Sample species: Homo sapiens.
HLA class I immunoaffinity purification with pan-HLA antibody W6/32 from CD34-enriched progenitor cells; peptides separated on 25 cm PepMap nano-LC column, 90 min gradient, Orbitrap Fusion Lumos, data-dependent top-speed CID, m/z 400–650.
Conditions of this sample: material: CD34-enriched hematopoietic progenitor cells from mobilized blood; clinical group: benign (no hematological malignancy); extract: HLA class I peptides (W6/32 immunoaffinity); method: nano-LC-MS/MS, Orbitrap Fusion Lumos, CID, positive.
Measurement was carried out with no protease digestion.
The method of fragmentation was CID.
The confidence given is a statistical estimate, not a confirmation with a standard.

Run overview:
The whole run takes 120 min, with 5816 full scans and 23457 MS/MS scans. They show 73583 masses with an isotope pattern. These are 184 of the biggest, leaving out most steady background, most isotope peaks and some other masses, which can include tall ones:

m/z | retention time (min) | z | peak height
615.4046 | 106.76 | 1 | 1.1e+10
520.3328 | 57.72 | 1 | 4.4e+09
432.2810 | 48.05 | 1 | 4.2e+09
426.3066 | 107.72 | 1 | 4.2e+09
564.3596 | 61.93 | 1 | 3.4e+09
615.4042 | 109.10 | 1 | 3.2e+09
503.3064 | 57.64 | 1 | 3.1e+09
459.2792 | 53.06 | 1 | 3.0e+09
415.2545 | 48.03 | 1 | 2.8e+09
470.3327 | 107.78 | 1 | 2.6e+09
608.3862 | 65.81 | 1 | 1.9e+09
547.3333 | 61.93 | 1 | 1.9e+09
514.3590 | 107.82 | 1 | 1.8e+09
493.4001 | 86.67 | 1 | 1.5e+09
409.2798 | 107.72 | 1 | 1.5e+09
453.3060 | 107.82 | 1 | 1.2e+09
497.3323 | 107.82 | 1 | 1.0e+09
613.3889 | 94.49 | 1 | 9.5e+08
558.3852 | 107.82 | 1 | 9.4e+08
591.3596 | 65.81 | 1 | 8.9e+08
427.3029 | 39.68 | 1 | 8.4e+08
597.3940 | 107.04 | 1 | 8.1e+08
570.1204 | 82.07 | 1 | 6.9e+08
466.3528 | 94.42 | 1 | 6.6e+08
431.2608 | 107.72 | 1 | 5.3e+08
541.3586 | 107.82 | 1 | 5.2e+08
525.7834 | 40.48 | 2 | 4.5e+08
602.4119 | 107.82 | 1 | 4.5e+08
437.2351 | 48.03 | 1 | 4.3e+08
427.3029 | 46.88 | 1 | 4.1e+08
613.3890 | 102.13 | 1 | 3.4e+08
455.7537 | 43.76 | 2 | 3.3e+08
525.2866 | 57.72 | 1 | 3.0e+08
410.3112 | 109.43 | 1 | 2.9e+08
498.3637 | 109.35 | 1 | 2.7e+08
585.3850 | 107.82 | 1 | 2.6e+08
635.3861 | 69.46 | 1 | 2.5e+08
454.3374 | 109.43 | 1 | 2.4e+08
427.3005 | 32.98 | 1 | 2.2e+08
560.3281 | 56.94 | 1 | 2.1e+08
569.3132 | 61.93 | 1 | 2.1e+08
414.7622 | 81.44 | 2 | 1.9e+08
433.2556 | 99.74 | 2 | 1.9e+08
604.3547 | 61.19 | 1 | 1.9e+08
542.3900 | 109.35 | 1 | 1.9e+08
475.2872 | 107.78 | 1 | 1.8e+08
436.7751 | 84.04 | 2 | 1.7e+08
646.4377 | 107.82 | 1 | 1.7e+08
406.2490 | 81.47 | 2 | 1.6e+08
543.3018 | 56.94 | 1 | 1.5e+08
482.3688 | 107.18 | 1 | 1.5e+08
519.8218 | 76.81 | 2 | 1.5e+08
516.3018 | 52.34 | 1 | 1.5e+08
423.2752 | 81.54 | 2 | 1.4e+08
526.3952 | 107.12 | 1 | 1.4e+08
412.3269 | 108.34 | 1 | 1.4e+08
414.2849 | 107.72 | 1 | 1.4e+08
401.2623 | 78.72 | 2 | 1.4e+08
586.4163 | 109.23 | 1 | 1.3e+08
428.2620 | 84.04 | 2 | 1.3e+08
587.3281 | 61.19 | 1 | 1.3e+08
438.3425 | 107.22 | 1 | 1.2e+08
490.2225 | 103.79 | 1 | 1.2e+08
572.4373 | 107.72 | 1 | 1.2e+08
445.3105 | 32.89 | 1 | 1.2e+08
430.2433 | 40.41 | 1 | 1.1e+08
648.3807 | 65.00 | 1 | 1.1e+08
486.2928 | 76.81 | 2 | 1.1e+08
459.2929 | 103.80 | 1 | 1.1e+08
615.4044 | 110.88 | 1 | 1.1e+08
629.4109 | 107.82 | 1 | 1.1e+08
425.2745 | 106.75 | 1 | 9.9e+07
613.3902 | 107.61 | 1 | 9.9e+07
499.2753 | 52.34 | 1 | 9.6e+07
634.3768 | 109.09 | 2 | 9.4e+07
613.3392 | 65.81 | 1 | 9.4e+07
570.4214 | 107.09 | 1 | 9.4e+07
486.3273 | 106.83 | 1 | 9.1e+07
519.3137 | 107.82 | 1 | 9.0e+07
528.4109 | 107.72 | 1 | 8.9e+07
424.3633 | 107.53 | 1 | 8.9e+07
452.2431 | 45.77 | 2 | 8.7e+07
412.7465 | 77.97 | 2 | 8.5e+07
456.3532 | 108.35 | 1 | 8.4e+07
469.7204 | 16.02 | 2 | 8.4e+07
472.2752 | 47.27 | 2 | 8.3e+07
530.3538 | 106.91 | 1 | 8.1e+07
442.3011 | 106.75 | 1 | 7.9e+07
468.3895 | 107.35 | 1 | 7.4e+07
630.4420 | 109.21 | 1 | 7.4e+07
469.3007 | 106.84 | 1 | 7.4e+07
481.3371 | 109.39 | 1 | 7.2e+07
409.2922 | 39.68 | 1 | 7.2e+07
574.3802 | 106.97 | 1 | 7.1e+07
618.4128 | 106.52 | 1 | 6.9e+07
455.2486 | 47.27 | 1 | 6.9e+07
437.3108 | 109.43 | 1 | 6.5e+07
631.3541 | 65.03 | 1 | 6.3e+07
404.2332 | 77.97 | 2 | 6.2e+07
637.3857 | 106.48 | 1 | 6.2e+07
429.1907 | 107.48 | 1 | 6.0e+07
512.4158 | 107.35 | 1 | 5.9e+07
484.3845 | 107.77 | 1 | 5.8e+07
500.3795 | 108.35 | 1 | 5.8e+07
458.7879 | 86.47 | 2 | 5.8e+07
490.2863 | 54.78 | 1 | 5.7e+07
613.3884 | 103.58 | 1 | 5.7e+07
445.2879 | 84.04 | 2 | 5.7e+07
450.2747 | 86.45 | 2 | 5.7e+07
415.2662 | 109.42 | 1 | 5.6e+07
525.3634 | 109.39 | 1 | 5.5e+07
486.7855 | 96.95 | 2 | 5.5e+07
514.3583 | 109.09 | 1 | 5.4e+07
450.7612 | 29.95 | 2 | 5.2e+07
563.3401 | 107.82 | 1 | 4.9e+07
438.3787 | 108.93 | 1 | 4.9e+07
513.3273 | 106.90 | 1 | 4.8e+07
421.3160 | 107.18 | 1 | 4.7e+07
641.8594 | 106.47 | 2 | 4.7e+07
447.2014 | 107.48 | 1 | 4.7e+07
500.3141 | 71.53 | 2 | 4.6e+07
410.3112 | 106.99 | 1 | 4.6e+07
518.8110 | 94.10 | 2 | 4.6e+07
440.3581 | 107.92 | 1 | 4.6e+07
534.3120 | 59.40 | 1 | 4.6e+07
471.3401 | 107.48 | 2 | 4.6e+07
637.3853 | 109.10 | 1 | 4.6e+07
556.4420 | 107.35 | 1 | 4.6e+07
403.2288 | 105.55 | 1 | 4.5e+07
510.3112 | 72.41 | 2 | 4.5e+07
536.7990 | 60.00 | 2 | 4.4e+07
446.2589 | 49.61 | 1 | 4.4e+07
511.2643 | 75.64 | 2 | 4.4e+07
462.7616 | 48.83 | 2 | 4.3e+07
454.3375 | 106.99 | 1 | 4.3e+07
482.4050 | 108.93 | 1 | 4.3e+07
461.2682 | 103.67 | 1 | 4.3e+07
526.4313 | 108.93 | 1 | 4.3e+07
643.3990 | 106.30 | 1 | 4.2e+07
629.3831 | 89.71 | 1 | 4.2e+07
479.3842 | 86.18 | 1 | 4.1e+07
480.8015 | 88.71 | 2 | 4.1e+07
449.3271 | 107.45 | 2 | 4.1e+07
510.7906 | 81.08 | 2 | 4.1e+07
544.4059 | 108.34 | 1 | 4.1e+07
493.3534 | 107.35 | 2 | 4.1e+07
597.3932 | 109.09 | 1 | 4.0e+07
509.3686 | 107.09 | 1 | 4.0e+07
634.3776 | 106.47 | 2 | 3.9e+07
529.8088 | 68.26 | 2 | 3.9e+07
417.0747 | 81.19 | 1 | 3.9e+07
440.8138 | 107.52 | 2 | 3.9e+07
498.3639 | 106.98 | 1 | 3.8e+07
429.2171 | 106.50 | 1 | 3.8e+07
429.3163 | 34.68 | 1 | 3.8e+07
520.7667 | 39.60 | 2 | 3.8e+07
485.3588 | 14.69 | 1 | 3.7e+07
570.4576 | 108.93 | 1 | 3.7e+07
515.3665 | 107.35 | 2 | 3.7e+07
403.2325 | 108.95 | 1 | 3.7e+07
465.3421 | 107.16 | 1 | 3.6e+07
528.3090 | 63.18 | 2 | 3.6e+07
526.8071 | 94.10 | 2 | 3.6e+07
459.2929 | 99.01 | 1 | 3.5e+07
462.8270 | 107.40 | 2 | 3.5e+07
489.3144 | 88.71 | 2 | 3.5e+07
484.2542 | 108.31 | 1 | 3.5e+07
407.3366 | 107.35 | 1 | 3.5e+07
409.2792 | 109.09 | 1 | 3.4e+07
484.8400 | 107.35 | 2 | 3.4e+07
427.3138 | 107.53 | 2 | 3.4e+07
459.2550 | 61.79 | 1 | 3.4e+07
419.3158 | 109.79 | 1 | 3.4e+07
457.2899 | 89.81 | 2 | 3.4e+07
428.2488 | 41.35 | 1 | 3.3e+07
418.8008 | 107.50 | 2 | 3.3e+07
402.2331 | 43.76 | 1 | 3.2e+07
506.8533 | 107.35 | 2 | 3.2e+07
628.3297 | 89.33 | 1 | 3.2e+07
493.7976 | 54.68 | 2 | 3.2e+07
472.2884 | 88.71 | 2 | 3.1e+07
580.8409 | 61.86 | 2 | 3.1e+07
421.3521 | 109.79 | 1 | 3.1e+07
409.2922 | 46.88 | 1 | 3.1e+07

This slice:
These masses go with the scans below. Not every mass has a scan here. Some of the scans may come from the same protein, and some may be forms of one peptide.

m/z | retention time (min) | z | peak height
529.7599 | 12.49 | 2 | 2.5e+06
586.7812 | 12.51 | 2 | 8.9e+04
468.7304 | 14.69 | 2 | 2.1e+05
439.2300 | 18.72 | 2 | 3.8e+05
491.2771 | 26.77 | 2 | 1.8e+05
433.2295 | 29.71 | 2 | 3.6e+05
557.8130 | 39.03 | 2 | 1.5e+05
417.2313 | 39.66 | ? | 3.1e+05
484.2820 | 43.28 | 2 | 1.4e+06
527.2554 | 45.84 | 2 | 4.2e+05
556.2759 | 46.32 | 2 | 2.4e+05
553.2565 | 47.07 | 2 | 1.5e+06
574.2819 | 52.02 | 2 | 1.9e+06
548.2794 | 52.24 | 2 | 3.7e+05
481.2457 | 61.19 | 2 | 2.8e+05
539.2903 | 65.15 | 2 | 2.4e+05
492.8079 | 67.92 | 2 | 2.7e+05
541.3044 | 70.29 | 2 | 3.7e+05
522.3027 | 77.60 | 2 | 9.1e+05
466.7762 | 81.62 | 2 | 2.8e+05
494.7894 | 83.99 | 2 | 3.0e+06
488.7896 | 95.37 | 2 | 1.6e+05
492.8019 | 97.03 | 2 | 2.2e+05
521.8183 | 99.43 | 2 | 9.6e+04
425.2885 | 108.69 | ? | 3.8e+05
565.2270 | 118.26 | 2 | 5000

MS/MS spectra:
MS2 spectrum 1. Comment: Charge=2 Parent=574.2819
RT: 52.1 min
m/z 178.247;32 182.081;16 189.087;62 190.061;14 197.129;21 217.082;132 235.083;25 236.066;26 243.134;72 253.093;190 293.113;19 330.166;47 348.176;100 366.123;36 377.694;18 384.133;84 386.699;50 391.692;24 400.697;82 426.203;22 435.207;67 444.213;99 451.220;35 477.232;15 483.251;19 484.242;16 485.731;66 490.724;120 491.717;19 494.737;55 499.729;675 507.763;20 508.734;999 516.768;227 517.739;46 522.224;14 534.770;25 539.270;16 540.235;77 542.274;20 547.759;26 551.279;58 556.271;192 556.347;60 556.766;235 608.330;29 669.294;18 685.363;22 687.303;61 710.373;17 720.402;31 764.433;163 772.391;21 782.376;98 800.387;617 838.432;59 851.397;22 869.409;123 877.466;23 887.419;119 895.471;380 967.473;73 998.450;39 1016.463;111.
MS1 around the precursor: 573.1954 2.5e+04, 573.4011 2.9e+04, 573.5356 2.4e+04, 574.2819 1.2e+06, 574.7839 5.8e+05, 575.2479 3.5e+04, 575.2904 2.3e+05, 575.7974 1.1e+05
Rank 1: DHMRFISEL
Match confidence: firm, 99%
Source protein: Cytoplasmic FMR1-interacting protein 1 (CYFIP1, Q7L576)
Identified fragments: 189.087 is internal SE-28, 217.082 is internal SE, 235.083 is b2-18, 243.134 is y2-18, 253.093 is b2, 330.166 is y3-18, 348.176 is y3, 366.123 is b3-18, 384.133 is b3, 391.692 is b6-18^2, 400.697 is b6^2, 435.207 is b7-18^2, 444.213 is b7^2, 477.232 is internal FISE, 499.729 is b8-18^2, 507.763 is y8-18^2, 508.734 is b8^2, 516.768 is y8^2, 522.224 is b4-18, 540.235 is b4, 608.330 is y5, 669.294 is b5-18, 687.303 is b5, 764.433 is y6, 772.391 is a6, 782.376 is b6-18, 800.387 is b6, 869.409 is b7-18, 877.466 is y7-18, 887.419 is b7, 895.471 is y7, 998.450 is b8-18, 1016.463 is b8

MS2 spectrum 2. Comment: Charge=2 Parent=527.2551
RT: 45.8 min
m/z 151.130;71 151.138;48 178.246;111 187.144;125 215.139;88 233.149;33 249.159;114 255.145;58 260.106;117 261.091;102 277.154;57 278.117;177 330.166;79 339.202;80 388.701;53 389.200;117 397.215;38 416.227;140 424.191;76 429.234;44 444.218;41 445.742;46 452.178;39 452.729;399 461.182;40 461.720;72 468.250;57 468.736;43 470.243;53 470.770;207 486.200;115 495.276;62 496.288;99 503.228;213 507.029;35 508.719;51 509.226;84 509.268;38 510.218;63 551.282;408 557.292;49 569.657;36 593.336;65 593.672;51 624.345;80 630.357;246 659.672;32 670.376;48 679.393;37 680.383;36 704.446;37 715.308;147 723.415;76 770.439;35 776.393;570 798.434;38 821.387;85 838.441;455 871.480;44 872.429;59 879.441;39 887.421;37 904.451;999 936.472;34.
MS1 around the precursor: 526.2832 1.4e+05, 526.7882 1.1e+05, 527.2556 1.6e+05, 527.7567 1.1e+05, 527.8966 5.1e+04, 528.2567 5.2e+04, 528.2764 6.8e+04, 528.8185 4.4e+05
Rank 1: LPQPDPQQM
Match confidence: firm, 99%
Source protein: Ubiquitin-like modifier-activating enzyme 7 (UBA7, P41226)
Identified fragments: 260.106 is y2-18, 261.091 is y2-17, 278.117 is y2, 339.202 is b3, 486.200 is y4-17, 503.228 is y4, 551.282 is b5, 715.308 is y6, 776.393 is b7, 887.421 is b8-17, 904.451 is b8

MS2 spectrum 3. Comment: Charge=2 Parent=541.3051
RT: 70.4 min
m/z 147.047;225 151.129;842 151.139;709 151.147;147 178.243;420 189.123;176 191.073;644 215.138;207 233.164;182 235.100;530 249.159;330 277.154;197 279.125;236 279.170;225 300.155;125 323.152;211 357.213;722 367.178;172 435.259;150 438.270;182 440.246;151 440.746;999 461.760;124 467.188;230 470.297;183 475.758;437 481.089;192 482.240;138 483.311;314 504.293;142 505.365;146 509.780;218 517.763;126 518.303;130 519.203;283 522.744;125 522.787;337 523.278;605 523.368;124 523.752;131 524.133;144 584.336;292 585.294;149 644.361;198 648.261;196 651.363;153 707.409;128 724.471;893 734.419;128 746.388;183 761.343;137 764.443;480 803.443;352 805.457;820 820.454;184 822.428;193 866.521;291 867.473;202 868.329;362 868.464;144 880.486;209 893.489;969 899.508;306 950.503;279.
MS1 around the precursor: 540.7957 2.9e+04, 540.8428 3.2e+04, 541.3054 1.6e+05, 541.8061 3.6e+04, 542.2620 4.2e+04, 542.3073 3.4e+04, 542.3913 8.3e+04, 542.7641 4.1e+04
Rank 1: YLARFLEGL
Match confidence: firm, 99%
Source protein: Protein Bop (RTL10, Q7L3V2)
Identified fragments: 189.123 is y2, 249.159 is a2, 277.154 is b2, 300.155 is y3-18, 475.758 is b8^2, 504.293 is b4, 651.363 is b5, 734.419 is y6, 764.443 is b6, 805.457 is y7, 893.489 is b7, 950.503 is b8

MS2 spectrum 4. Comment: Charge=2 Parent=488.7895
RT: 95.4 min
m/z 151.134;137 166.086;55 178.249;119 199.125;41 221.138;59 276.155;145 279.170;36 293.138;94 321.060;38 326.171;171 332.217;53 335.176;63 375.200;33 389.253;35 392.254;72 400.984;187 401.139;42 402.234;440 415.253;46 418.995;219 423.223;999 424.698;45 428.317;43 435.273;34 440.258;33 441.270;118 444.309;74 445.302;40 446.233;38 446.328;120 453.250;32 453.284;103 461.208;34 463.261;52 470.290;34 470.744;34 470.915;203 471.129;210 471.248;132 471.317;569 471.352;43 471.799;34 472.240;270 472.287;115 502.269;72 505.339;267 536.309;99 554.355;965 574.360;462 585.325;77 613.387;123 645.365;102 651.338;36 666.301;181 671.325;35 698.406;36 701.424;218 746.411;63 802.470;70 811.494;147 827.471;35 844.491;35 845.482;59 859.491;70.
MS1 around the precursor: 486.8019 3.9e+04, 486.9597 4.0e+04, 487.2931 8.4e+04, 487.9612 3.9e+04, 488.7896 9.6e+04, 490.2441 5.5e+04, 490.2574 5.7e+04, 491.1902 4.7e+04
Rank 1: VLLDIFTGV
Match confidence: firm, 99%
Source protein: DNA ligase 3 (LIG3, P49916)
Identified fragments: 276.155 is y3, 423.223 is y4, 441.270 is b4, 536.309 is y5, 554.355 is b5, 651.338 is y6, 701.424 is b6, 746.411 is y7-18, 802.470 is b7, 859.491 is b8

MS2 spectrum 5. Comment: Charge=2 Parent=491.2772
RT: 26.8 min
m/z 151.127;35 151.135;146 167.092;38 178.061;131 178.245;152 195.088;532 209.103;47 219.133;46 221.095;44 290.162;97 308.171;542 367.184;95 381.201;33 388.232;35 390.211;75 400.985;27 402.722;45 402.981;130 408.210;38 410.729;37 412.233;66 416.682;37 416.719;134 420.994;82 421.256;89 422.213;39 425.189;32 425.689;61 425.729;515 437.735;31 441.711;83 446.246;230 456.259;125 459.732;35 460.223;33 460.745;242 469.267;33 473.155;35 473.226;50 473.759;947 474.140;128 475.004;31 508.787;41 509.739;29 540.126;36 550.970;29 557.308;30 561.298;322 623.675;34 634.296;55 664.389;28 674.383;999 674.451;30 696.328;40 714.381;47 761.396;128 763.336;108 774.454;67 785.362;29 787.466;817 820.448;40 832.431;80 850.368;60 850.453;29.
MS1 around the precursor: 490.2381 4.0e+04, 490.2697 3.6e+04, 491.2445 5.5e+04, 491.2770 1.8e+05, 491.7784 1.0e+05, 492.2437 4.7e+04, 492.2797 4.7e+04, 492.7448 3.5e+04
Rank 1: GHIISRDAL
Match confidence: firm, 99%
Source protein: E3 ubiquitin-protein transferase RMND5A (RMND5A, Q9H871)
Identified fragments: 167.092 is a2, 195.088 is b2, 290.162 is b3-18, 308.171 is b3, 390.211 is b7^2, 421.256 is b4, 425.729 is b8^2, 456.259 is y4-18, 561.298 is y5, 664.389 is b6, 674.383 is y6, 787.466 is y7, 850.453 is b8

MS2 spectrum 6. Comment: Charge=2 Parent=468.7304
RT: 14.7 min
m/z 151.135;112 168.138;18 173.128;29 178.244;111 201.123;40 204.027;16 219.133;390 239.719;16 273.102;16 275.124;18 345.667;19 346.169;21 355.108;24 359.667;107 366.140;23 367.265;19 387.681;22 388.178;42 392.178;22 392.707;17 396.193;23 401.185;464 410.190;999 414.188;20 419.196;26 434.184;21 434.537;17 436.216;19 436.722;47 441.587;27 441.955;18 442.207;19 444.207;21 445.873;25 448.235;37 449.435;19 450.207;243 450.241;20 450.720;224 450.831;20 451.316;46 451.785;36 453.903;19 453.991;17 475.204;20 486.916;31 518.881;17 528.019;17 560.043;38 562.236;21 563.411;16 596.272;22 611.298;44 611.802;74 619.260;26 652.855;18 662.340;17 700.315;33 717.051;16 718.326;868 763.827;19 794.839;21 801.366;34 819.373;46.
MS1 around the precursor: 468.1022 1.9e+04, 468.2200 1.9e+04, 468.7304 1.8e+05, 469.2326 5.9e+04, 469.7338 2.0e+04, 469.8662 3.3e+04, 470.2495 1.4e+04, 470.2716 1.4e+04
Rank 1: HHEASGVTV
Match confidence: firm, 99%
Source protein: WD repeat- and FYVE domain-containing protein 4 (WDFY4, Q6ZS81)
Identified fragments: 201.123 is y2-18, 219.133 is y2, 275.124 is b2, 359.667 is b7^2, 401.185 is b8-18^2, 410.190 is b8^2, 475.204 is b4, 562.236 is b5, 619.260 is b6, 662.340 is y7, 700.315 is b7-18, 718.326 is b7, 801.366 is b8-18, 819.373 is b8

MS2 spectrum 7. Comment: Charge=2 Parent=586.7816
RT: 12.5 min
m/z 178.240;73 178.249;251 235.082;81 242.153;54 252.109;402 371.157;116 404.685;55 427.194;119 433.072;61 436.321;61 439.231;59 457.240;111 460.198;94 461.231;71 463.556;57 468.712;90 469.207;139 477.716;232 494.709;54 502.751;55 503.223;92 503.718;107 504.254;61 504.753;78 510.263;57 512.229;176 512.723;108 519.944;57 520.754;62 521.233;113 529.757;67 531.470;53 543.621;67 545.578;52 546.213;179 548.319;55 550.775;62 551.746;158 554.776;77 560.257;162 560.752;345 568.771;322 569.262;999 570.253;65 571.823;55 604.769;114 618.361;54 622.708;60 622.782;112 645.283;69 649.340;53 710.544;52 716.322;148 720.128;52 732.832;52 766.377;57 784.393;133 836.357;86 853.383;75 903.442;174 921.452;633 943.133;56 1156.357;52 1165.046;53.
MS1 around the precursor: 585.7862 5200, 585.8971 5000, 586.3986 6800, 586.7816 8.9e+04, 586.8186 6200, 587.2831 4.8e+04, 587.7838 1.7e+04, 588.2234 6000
Rank 1: NHHQQAHTSL
Match confidence: firm, 99%
Source protein: Ubiquitin-like modifier-activating enzyme 7 (UBA7, P41226)
Identified fragments: 235.082 is b2-17, 252.109 is b2, 371.157 is b3-18, 427.194 is b7^2, 439.231 is y4-18, 457.240 is y4, 461.231 is y8^2, 468.712 is b8-18^2, 469.207 is b8-17^2, 477.716 is b8^2, 510.263 is y5-18, 512.229 is b9-18^2, 512.723 is b9-17^2, 520.754 is y9-18^2, 521.233 is b9^2, 529.757 is y9^2, 645.283 is b5, 716.322 is b6, 766.377 is y7-18, 784.393 is y7, 836.357 is b7-17, 853.383 is b7, 903.442 is y8-18, 921.452 is y8

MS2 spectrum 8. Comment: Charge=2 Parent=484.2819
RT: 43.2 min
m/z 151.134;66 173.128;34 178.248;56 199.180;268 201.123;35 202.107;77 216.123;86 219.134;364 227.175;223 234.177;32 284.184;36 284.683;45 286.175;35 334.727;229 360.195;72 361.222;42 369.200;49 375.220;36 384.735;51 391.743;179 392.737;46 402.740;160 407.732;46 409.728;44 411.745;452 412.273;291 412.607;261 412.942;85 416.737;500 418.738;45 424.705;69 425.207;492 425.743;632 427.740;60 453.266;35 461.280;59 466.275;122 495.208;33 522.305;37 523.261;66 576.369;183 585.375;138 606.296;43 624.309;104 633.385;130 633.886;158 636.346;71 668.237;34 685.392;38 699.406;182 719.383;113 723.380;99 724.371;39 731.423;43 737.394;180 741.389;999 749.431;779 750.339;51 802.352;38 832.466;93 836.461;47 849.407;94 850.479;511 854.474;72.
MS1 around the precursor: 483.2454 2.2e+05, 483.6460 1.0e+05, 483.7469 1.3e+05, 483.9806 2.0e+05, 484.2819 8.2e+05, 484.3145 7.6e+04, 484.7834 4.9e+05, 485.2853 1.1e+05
Rank 1: ILGTHNITV
Match confidence: firm, 99%
Source protein: Integrator complex subunit 7 (INTS7, Q9NVH2)
Identified fragments: 199.180 is a2, 201.123 is y2-18, 219.134 is y2, 227.175 is b2, 375.220 is b7^2, 416.737 is b8-18^2, 418.738 is y8-18^2, 425.743 is b8^2, 427.740 is y8^2, 522.305 is b5, 636.346 is b6, 723.380 is y7-18, 731.423 is b7-18, 741.389 is y7, 749.431 is b7, 832.466 is b8-18, 836.461 is y8-18, 850.479 is b8, 854.474 is y8

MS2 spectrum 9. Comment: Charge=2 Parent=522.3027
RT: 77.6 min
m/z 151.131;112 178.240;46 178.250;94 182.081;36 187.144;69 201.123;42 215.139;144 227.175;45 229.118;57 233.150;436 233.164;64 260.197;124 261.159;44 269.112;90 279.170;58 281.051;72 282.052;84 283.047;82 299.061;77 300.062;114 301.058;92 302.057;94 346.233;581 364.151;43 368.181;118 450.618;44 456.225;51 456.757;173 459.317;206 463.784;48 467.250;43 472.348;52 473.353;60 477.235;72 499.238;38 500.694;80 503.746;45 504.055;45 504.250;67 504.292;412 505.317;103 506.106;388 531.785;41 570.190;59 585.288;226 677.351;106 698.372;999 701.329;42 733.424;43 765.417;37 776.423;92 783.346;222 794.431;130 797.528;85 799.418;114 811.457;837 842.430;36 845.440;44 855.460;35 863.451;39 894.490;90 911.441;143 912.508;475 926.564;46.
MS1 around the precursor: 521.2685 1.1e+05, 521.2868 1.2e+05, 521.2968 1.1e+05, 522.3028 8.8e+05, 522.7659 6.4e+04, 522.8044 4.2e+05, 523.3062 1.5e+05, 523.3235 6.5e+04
Rank 1: ILNDEIITI
Match confidence: firm, 99%
Source protein: Cytoplasmic FMR1-interacting protein 1 (CYFIP1, Q7L576)
Identified fragments: 215.139 is y2-18, 227.175 is b2, 233.150 is y2, 346.233 is y3, 459.317 is y4, 585.288 is b5, 698.372 is b6, 794.431 is b7-17, 799.418 is y7-18, 811.457 is b7, 894.490 is b8-18, 912.508 is b8
Likely also present: TFDLTVVSY (2+), giving 182.081 is y1, 269.112 is y2, 364.151 is b3, 368.181 is y3, 467.250 is y4, 477.235 is b4, 677.351 is b6, 776.423 is b7, 863.451 is b8

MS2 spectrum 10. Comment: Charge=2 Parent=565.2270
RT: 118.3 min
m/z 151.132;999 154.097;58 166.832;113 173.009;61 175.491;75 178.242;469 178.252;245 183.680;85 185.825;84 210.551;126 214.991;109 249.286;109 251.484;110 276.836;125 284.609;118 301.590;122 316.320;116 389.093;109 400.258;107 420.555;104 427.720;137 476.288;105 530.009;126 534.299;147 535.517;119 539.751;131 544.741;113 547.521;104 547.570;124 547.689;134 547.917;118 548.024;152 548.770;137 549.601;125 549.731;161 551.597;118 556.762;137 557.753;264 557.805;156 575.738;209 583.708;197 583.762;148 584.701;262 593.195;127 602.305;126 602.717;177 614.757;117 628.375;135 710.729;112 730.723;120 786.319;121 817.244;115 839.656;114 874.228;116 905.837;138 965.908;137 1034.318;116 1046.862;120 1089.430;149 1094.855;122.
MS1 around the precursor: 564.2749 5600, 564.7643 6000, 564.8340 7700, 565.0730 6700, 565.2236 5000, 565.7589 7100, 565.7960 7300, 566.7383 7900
Rank 1: none found

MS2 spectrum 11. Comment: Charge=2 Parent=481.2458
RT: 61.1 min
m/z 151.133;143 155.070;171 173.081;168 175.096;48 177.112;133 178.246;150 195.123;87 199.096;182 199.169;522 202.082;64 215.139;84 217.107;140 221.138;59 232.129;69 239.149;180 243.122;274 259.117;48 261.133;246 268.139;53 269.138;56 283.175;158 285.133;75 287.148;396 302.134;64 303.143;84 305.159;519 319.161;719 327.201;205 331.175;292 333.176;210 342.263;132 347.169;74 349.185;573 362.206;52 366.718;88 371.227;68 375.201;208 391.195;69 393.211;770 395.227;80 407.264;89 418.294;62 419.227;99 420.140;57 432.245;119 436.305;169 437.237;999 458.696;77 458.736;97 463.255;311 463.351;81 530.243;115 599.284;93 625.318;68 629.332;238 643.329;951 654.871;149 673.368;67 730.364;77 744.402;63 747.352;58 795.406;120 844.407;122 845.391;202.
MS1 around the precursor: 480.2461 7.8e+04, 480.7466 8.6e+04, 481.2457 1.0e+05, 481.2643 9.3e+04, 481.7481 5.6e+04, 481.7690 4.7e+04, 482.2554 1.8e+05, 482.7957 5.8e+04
Rank 1: TLEDALSNV
Match confidence: firm, 99%
Source protein: Cytoplasmic FMR1-interacting protein 1 (CYFIP1, Q7L576) (or a close relative)
Identified fragments: 215.139 is b2, 232.129 is y2, 302.134 is y3-17, 319.161 is y3, 432.245 is y4, 530.243 is b5, 625.318 is b6-18, 643.329 is b6, 730.364 is b7, 747.352 is y7, 844.407 is b8

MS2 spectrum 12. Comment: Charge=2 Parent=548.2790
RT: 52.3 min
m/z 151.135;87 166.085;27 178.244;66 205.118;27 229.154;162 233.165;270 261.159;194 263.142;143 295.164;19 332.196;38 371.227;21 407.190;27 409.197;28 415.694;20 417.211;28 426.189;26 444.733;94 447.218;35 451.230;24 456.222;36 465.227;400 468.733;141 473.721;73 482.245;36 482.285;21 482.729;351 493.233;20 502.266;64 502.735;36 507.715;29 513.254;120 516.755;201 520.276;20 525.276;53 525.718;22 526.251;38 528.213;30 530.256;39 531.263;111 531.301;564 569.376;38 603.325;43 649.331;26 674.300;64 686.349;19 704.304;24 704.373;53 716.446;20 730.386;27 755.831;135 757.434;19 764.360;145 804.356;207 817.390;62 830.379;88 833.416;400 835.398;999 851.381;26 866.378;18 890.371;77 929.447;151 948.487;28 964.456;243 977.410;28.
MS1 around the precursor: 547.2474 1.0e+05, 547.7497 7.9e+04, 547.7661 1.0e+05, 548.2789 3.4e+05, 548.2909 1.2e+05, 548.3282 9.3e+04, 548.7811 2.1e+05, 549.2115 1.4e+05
Rank 1: FLADRTEML
Match confidence: firm, 99%
Source protein: ASNSD1 upstream open reading frame protein (ASDURF, L0R819)
Identified fragments: 233.165 is a2, 261.159 is b2, 263.142 is y2, 332.196 is b3, 409.197 is y7-18^2, 417.211 is b7^2, 482.729 is b8^2, 493.233 is y4, 603.325 is b5, 649.331 is y5, 704.373 is b6, 764.360 is y6, 817.390 is y7-18, 833.416 is b7, 835.398 is y7, 948.487 is y8, 964.456 is b8

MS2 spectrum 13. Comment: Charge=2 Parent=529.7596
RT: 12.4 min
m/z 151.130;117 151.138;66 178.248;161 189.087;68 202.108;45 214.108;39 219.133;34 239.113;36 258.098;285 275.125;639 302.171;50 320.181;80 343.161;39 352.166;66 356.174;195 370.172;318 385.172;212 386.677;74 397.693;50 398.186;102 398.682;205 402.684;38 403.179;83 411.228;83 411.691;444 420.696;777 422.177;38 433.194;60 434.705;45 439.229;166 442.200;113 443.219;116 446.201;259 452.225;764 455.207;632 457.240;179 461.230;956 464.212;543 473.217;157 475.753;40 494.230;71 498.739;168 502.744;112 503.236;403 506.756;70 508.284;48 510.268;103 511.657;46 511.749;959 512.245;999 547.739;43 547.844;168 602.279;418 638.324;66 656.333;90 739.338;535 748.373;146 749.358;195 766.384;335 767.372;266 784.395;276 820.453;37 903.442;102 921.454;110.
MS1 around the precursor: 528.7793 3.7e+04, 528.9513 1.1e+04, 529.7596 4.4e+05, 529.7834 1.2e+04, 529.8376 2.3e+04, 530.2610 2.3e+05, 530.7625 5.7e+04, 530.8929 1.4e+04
Against scan 7, this peptide measures about 114.04 Da lighter. Shared peaks include scan 7's y4, y7, y8 and y8^2. Shifted by that mass, divided by the ion's charge: scan 7's b6 to 602.279 (b5 here), b7 to 739.338 (b6 here), b7^2 to 370.172 (b6^2 here), b8^2 to 420.696 (b7^2 here), b9^2 to 464.212 (b8^2 here).
Rank 1: HHQQAHTSL
Match confidence: firm, 99%
Source protein: Ubiquitin-like modifier-activating enzyme 7 (UBA7, P41226)
Identified fragments: 189.087 is internal TS, 219.133 is y2, 239.113 is internal HT, 275.125 is b2, 302.171 is y3-18, 320.181 is y3, 370.172 is b6^2, 385.172 is b3-18, 403.179 is b3, 411.691 is b7-18^2, 420.696 is b7^2, 439.229 is y4-18, 452.225 is y8-18^2, 455.207 is b8-18^2, 457.240 is y4, 461.230 is y8^2, 464.212 is b8^2, 510.268 is y5-18, 602.279 is b5, 638.324 is y6-18, 656.333 is y6, 739.338 is b6, 766.384 is y7-18, 767.372 is y7-17, 784.395 is y7, 903.442 is y8-18, 921.454 is y8

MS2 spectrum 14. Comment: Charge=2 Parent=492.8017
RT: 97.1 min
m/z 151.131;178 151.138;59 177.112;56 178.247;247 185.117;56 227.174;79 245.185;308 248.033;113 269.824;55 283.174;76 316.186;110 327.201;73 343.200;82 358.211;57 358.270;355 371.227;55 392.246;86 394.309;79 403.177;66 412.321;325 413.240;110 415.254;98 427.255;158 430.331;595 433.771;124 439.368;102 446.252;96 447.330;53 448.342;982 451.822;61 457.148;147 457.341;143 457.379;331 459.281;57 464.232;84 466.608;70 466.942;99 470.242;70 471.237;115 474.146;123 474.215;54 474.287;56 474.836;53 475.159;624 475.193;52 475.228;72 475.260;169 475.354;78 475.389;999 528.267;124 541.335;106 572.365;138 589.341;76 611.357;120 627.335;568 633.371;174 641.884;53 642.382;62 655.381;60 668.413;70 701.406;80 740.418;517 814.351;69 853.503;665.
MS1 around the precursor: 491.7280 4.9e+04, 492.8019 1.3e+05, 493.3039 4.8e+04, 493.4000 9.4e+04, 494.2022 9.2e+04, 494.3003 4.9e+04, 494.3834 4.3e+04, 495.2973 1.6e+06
Rank 1: GIIEDVILL
Match confidence: good, 95%
Source protein: Transmembrane and coiled-coil domain-containing protein 4 (TMCO4, Q5TGY1)
Identified fragments: 227.174 is y2-18, 245.185 is y2, 358.270 is y3, 413.240 is b4, 457.341 is y4, 528.267 is b5, 572.365 is y5, 627.335 is b6, 701.406 is y6, 740.418 is b7, 853.503 is b8

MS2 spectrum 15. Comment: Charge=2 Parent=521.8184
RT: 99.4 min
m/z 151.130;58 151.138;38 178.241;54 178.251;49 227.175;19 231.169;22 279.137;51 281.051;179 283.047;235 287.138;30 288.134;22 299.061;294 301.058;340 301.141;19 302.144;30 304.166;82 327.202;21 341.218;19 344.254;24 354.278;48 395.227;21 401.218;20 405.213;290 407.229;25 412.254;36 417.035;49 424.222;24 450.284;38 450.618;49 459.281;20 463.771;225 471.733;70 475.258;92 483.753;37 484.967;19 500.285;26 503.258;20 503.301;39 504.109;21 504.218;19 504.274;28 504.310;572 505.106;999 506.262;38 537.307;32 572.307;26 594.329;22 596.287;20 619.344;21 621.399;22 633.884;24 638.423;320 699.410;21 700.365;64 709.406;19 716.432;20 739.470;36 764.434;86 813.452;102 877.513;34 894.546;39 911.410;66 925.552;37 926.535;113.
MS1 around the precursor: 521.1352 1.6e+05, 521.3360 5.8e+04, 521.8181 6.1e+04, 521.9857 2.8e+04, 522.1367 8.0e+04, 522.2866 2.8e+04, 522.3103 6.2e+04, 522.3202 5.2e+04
Rank 1: ILNALLTWV
Match confidence: firm, 99%
Source protein: Kelch-like protein 5 (KLHL5, Q96PQ7)
Identified fragments: 227.175 is b2, 304.166 is y2, 341.218 is b3, 395.227 is b4-17, 405.213 is y3, 412.254 is b4, 500.285 is y4-18, 621.399 is b6-17, 638.423 is b6, 739.470 is b7, 925.552 is b8
Likely also present: IVDPFQILV (2+), giving 231.169 is y2, 344.254 is y3, 572.307 is b5, 700.365 is b6, 716.432 is y6, 813.452 is b7, 926.535 is b8

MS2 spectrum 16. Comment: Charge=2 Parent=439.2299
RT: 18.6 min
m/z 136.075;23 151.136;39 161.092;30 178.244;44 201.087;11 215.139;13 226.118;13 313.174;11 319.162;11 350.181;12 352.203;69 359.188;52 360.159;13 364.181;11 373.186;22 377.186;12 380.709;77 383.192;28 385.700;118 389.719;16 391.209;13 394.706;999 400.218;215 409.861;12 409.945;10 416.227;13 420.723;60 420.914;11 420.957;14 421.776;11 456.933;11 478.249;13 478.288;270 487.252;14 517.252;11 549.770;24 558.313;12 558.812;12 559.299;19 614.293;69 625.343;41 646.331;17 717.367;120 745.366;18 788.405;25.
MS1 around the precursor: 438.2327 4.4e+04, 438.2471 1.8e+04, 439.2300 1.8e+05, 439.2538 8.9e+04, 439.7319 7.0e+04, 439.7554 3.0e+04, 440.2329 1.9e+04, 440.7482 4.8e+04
Rank 1: YRAPASAAA
Match confidence: good, 95%
Source protein: Ubiquitin-like modifier-activating enzyme 7 (UBA7, P41226)
Identified fragments: 136.075 is imm(Y), 161.092 is y2, 319.162 is y4, 350.181 is b7-18^2, 359.188 is b7^2, 385.700 is b8-18^2, 391.209 is b3, 394.706 is b8^2, 487.252 is y6, 559.299 is b5, 646.331 is b6, 717.367 is b7, 788.405 is b8

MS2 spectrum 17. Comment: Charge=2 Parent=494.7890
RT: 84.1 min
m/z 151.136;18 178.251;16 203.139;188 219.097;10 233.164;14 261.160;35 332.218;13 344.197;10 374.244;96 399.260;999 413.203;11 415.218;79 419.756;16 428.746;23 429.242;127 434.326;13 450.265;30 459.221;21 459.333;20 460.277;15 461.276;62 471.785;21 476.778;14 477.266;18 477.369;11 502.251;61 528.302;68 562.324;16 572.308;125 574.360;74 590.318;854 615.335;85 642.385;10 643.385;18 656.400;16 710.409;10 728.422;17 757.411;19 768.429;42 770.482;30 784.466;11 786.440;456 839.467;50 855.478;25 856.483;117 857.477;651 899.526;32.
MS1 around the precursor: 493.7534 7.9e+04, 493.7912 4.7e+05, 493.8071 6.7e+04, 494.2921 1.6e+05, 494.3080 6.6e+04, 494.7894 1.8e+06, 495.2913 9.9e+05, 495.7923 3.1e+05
Rank 1: FLLSEPVAL
Match confidence: firm, 99%
Source protein: Adhesion G-protein coupled receptor G1 (ADGRG1, Q9Y653)
Identified fragments: 203.139 is y2, 233.164 is a2, 261.160 is b2, 374.244 is b3, 399.260 is y4, 413.203 is internal SEPV, 461.276 is b4, 528.302 is y5, 562.324 is a5, 572.308 is b5-18, 590.318 is b5, 615.335 is y6, 710.409 is y7-18, 728.422 is y7, 768.429 is b7-18, 786.440 is b7, 839.467 is b8-18, 857.477 is b8
Likely also present: FLLLSPVEA (2+), giving 219.097 is y2, 415.218 is y4, 502.251 is y5, 574.360 is b5, 770.482 is b7, 899.526 is b8

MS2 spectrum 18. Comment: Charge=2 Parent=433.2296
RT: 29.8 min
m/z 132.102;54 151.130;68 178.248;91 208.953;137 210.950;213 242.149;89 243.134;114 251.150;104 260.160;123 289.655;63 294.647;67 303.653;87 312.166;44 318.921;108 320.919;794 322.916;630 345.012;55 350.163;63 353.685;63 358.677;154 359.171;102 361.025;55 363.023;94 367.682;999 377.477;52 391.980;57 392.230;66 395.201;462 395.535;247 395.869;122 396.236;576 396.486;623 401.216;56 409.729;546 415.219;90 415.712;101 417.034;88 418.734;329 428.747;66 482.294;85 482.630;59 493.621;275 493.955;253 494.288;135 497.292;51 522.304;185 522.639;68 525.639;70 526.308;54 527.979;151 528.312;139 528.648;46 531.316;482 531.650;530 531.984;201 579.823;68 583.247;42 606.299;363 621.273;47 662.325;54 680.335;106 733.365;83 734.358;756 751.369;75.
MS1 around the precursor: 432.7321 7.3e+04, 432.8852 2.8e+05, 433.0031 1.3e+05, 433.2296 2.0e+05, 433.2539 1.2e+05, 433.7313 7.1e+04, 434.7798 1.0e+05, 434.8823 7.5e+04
Rank 1: NHAPSVQI
Match confidence: good, 85%
Source protein: Histone deacetylase 3 (HDAC3, O15379)
Identified fragments: 132.102 is y1, 242.149 is y2-18, 243.134 is y2-17, 260.160 is y2, 294.647 is b6-18^2, 303.653 is b6^2, 358.677 is b7-18^2, 359.171 is b7-17^2, 367.682 is b7^2, 606.299 is b6, 734.358 is b7

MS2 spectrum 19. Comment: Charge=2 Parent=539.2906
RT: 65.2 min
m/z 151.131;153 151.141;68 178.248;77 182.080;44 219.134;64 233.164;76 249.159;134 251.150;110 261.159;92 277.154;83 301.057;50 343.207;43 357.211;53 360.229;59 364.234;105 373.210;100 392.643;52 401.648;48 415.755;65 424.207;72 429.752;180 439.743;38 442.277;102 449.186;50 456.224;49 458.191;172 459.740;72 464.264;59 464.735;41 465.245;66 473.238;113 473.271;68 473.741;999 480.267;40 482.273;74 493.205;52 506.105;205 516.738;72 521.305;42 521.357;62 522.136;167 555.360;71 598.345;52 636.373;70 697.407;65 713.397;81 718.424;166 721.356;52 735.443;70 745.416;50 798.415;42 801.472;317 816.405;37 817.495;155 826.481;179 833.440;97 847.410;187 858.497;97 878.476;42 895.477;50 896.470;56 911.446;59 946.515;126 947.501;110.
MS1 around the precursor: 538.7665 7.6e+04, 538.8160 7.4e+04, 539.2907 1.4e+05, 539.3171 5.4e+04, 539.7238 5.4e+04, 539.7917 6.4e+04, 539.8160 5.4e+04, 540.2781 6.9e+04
Rank 1: NHLTYFAVL
Match confidence: fair, 75%
Runners-up: LFVTHFNSL (speculative, 10%)
Different peptides fit this precursor.
Source protein: Adhesion G-protein coupled receptor G1 (ADGRG1, Q9Y653) (or a close relative), if the peptide is right
Identified fragments under the best match: 424.207 is b7^2, 464.735 is b8-18^2, 473.271 is y8-18^2, 473.741 is b8^2, 482.273 is y8^2, 713.397 is y6, 826.481 is y7, 847.410 is b7

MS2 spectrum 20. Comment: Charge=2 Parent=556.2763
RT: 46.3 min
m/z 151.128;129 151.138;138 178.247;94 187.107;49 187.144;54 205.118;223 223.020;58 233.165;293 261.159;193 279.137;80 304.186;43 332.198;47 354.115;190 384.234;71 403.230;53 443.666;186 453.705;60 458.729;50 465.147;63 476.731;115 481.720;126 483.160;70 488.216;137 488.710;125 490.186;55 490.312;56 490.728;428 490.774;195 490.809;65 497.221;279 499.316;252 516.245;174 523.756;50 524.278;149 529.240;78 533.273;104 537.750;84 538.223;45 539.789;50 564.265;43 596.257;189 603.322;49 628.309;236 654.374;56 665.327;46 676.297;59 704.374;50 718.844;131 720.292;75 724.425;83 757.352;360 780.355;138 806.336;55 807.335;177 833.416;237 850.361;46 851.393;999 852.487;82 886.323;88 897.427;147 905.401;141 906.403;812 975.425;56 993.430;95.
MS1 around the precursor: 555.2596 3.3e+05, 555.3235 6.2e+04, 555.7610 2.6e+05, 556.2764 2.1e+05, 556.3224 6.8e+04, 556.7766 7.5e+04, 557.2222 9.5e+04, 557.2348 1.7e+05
Against scan 12, this peptide measures about 15.99 Da heavier. The peaks in common include scan 12's b2, b3, b5, b6 and b7. Moved by the same mass, divided by the ion's charge: that scan's b8^2 to 490.728, y2 to 279.137, y5 to 665.327, y6 to 780.355, y7 to 851.393.
Rank 1: FLADRTEM[Oxidation]L
Match confidence: firm, 99%
Source protein: ASNSD1 upstream open reading frame protein (ASDURF, L0R819)
Identified fragments: 233.165 is a2, 261.159 is b2, 279.137 is y2, 332.198 is b3, 481.720 is b8-18^2, 490.728 is b8^2, 524.278 is p-64^2, 603.322 is b5, 665.327 is y5, 704.374 is b6, 780.355 is y6, 833.416 is b7, 851.393 is y7

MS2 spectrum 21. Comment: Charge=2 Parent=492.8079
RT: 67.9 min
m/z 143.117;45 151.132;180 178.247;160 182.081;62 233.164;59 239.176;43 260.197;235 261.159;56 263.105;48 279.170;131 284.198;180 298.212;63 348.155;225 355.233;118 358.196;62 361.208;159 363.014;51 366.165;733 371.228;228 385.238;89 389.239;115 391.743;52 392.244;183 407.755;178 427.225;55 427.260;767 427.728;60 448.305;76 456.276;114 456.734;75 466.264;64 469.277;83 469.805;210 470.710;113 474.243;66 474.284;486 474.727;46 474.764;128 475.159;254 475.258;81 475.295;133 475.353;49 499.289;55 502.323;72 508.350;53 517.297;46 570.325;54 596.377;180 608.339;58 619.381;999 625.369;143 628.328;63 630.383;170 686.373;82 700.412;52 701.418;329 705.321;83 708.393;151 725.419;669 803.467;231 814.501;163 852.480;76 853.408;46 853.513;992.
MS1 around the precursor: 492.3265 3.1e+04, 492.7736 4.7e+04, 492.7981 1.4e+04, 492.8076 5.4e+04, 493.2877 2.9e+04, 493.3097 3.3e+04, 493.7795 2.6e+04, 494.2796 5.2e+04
Rank 1: GLLAQLEKI
Match confidence: good, 95%
Runners-up: GILAIQLKE (speculative, 5%)
Different peptides fit this precursor.
Source protein: Cytosolic carboxypeptidase 1 (AGTPBP1, Q9UPW5)
Identified fragments under the best match: 143.117 is a2, 260.197 is y2, 284.198 is b3, 298.212 is internal LLA, 355.233 is b4, 371.228 is y3-18, 389.239 is y3, 407.755 is y7^2, 427.260 is b8^2, 466.264 is b5-17, 499.289 is internal QLEK, 502.323 is y4, 596.377 is b6, 630.383 is y5, 701.418 is y6, 708.393 is b7-17, 725.419 is b7, 814.501 is y7, 853.513 is b8

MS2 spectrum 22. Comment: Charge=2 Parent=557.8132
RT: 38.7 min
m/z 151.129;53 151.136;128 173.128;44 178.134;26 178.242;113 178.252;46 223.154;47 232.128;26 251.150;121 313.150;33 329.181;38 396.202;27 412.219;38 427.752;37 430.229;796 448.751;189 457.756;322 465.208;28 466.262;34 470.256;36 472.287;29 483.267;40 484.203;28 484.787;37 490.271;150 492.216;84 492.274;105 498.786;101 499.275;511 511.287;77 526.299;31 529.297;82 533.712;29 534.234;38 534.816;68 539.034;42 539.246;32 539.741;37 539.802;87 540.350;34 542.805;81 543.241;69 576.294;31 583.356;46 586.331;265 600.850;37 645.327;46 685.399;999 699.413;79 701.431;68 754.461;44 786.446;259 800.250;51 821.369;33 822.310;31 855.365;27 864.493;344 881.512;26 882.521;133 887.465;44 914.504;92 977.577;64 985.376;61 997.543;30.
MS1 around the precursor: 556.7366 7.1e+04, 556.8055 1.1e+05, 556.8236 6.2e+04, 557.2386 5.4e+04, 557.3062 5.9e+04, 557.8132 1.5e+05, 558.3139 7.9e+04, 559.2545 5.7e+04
Rank 1: SLQSLRPSQV
Match confidence: firm, 99%
Source protein: WD repeat- and FYVE domain-containing protein 4 (WDFY4, Q6ZS81)
Identified fragments: 173.128 is a2, 313.150 is internal PSQ, 329.181 is b3, 412.219 is y4-18, 430.229 is y4, 448.751 is y8-18^2, 457.756 is y8^2, 490.271 is b9-18^2, 499.275 is b9^2, 511.287 is b5-18, 529.297 is b5, 586.331 is y5, 685.399 is b6, 699.413 is y6, 786.446 is y7, 914.504 is y8, 997.543 is b9

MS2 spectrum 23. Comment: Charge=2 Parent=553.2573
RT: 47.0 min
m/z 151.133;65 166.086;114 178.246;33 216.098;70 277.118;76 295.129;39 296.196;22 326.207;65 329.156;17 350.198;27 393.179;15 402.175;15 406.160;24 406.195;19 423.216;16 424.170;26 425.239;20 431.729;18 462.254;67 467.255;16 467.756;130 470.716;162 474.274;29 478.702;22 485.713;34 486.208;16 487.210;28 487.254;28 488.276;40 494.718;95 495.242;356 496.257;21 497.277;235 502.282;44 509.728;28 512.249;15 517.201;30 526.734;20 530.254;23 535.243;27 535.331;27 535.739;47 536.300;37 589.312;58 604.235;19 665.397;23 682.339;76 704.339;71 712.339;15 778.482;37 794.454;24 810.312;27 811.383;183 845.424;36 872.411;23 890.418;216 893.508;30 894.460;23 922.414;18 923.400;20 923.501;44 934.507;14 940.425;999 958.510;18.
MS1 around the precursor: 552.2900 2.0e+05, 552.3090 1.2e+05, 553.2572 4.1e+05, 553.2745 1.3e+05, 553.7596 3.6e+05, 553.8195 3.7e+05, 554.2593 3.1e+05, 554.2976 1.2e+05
Rank 1: VPVEEQEEF
Match confidence: firm, 99%
Source protein: Kinetochore protein Nuf2 (NUF2, Q9BZD4)
Identified fragments: 166.086 is y1, 277.118 is y2-18, 295.129 is y2, 296.196 is b3, 406.160 is y3-18, 424.170 is y3, 425.239 is b4, 682.339 is b6, 810.312 is y6, 811.383 is b7, 922.414 is b8-18, 923.400 is b8-17, 940.425 is b8
Likely also present: GRDITRYLI (2+), giving 329.156 is b3, 665.397 is y5, 778.482 is y6, 893.508 is y7

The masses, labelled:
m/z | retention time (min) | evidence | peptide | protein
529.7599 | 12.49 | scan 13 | HHQQAHTSL | UBA7
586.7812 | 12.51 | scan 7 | NHHQQAHTSL | UBA7
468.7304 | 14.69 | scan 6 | HHEASGVTV | WDFY4
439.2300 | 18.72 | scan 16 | YRAPASAAA | UBA7
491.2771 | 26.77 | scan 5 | GHIISRDAL | RMND5A
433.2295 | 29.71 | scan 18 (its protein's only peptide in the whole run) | NHAPSVQI | HDAC3 (rests on one peptide)
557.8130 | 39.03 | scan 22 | SLQSLRPSQV | WDFY4
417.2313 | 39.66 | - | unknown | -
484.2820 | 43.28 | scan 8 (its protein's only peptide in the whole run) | ILGTHNITV | INTS7 (rests on one peptide)
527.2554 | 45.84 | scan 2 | LPQPDPQQM | UBA7
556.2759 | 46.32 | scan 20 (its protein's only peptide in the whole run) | FLADRTEM[Oxidation]L | ASDURF (rests on one peptide)
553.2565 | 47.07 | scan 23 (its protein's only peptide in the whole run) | VPVEEQEEF | NUF2 (rests on one peptide)
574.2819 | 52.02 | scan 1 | DHMRFISEL | CYFIP1
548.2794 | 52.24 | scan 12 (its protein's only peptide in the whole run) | FLADRTEML | ASDURF (rests on one peptide)
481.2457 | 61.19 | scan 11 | TLEDALSNV | CYFIP1 (or a close relative)
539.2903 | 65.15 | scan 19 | NHLTYFAVL (uncertain) | ADGRG1 (or a close relative), if the peptide is right
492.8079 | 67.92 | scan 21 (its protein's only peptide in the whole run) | GLLAQLEKI | AGTPBP1 (rests on one peptide)
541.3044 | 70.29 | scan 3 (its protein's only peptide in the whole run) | YLARFLEGL | RTL10 (rests on one peptide)
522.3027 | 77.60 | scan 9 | ILNDEIITI | CYFIP1
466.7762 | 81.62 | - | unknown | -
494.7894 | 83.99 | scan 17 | FLLSEPVAL | ADGRG1
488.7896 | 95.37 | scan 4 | VLLDIFTGV | LIG3
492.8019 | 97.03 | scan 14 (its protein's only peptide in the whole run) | GIIEDVILL | TMCO4 (rests on one peptide)
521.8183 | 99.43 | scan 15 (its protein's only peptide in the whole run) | ILNALLTWV | KLHL5 (rests on one peptide)
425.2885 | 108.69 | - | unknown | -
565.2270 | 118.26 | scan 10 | unknown | -

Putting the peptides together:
- Scans 1, 9 and 11: 3 peptides of Cytoplasmic FMR1-interacting protein 1 (CYFIP1, Q7L576). These scans cover residues 6-14, 355-363 and 1213-1221 of its 1253 residues. 1 of the peptides could also come from a close relative.
- Scans 2, 7, 13 and 16: 4 peptides of Ubiquitin-like modifier-activating enzyme 7 (UBA7, P41226). These scans cover residues 582-590, 631-640 and 757-765 of its 1012 residues.
- Scans 6 and 22: 2 peptides of WD repeat- and FYVE domain-containing protein 4 (WDFY4, Q6ZS81). These scans cover residues 372-380 and 2849-2858 of its 3184 residues.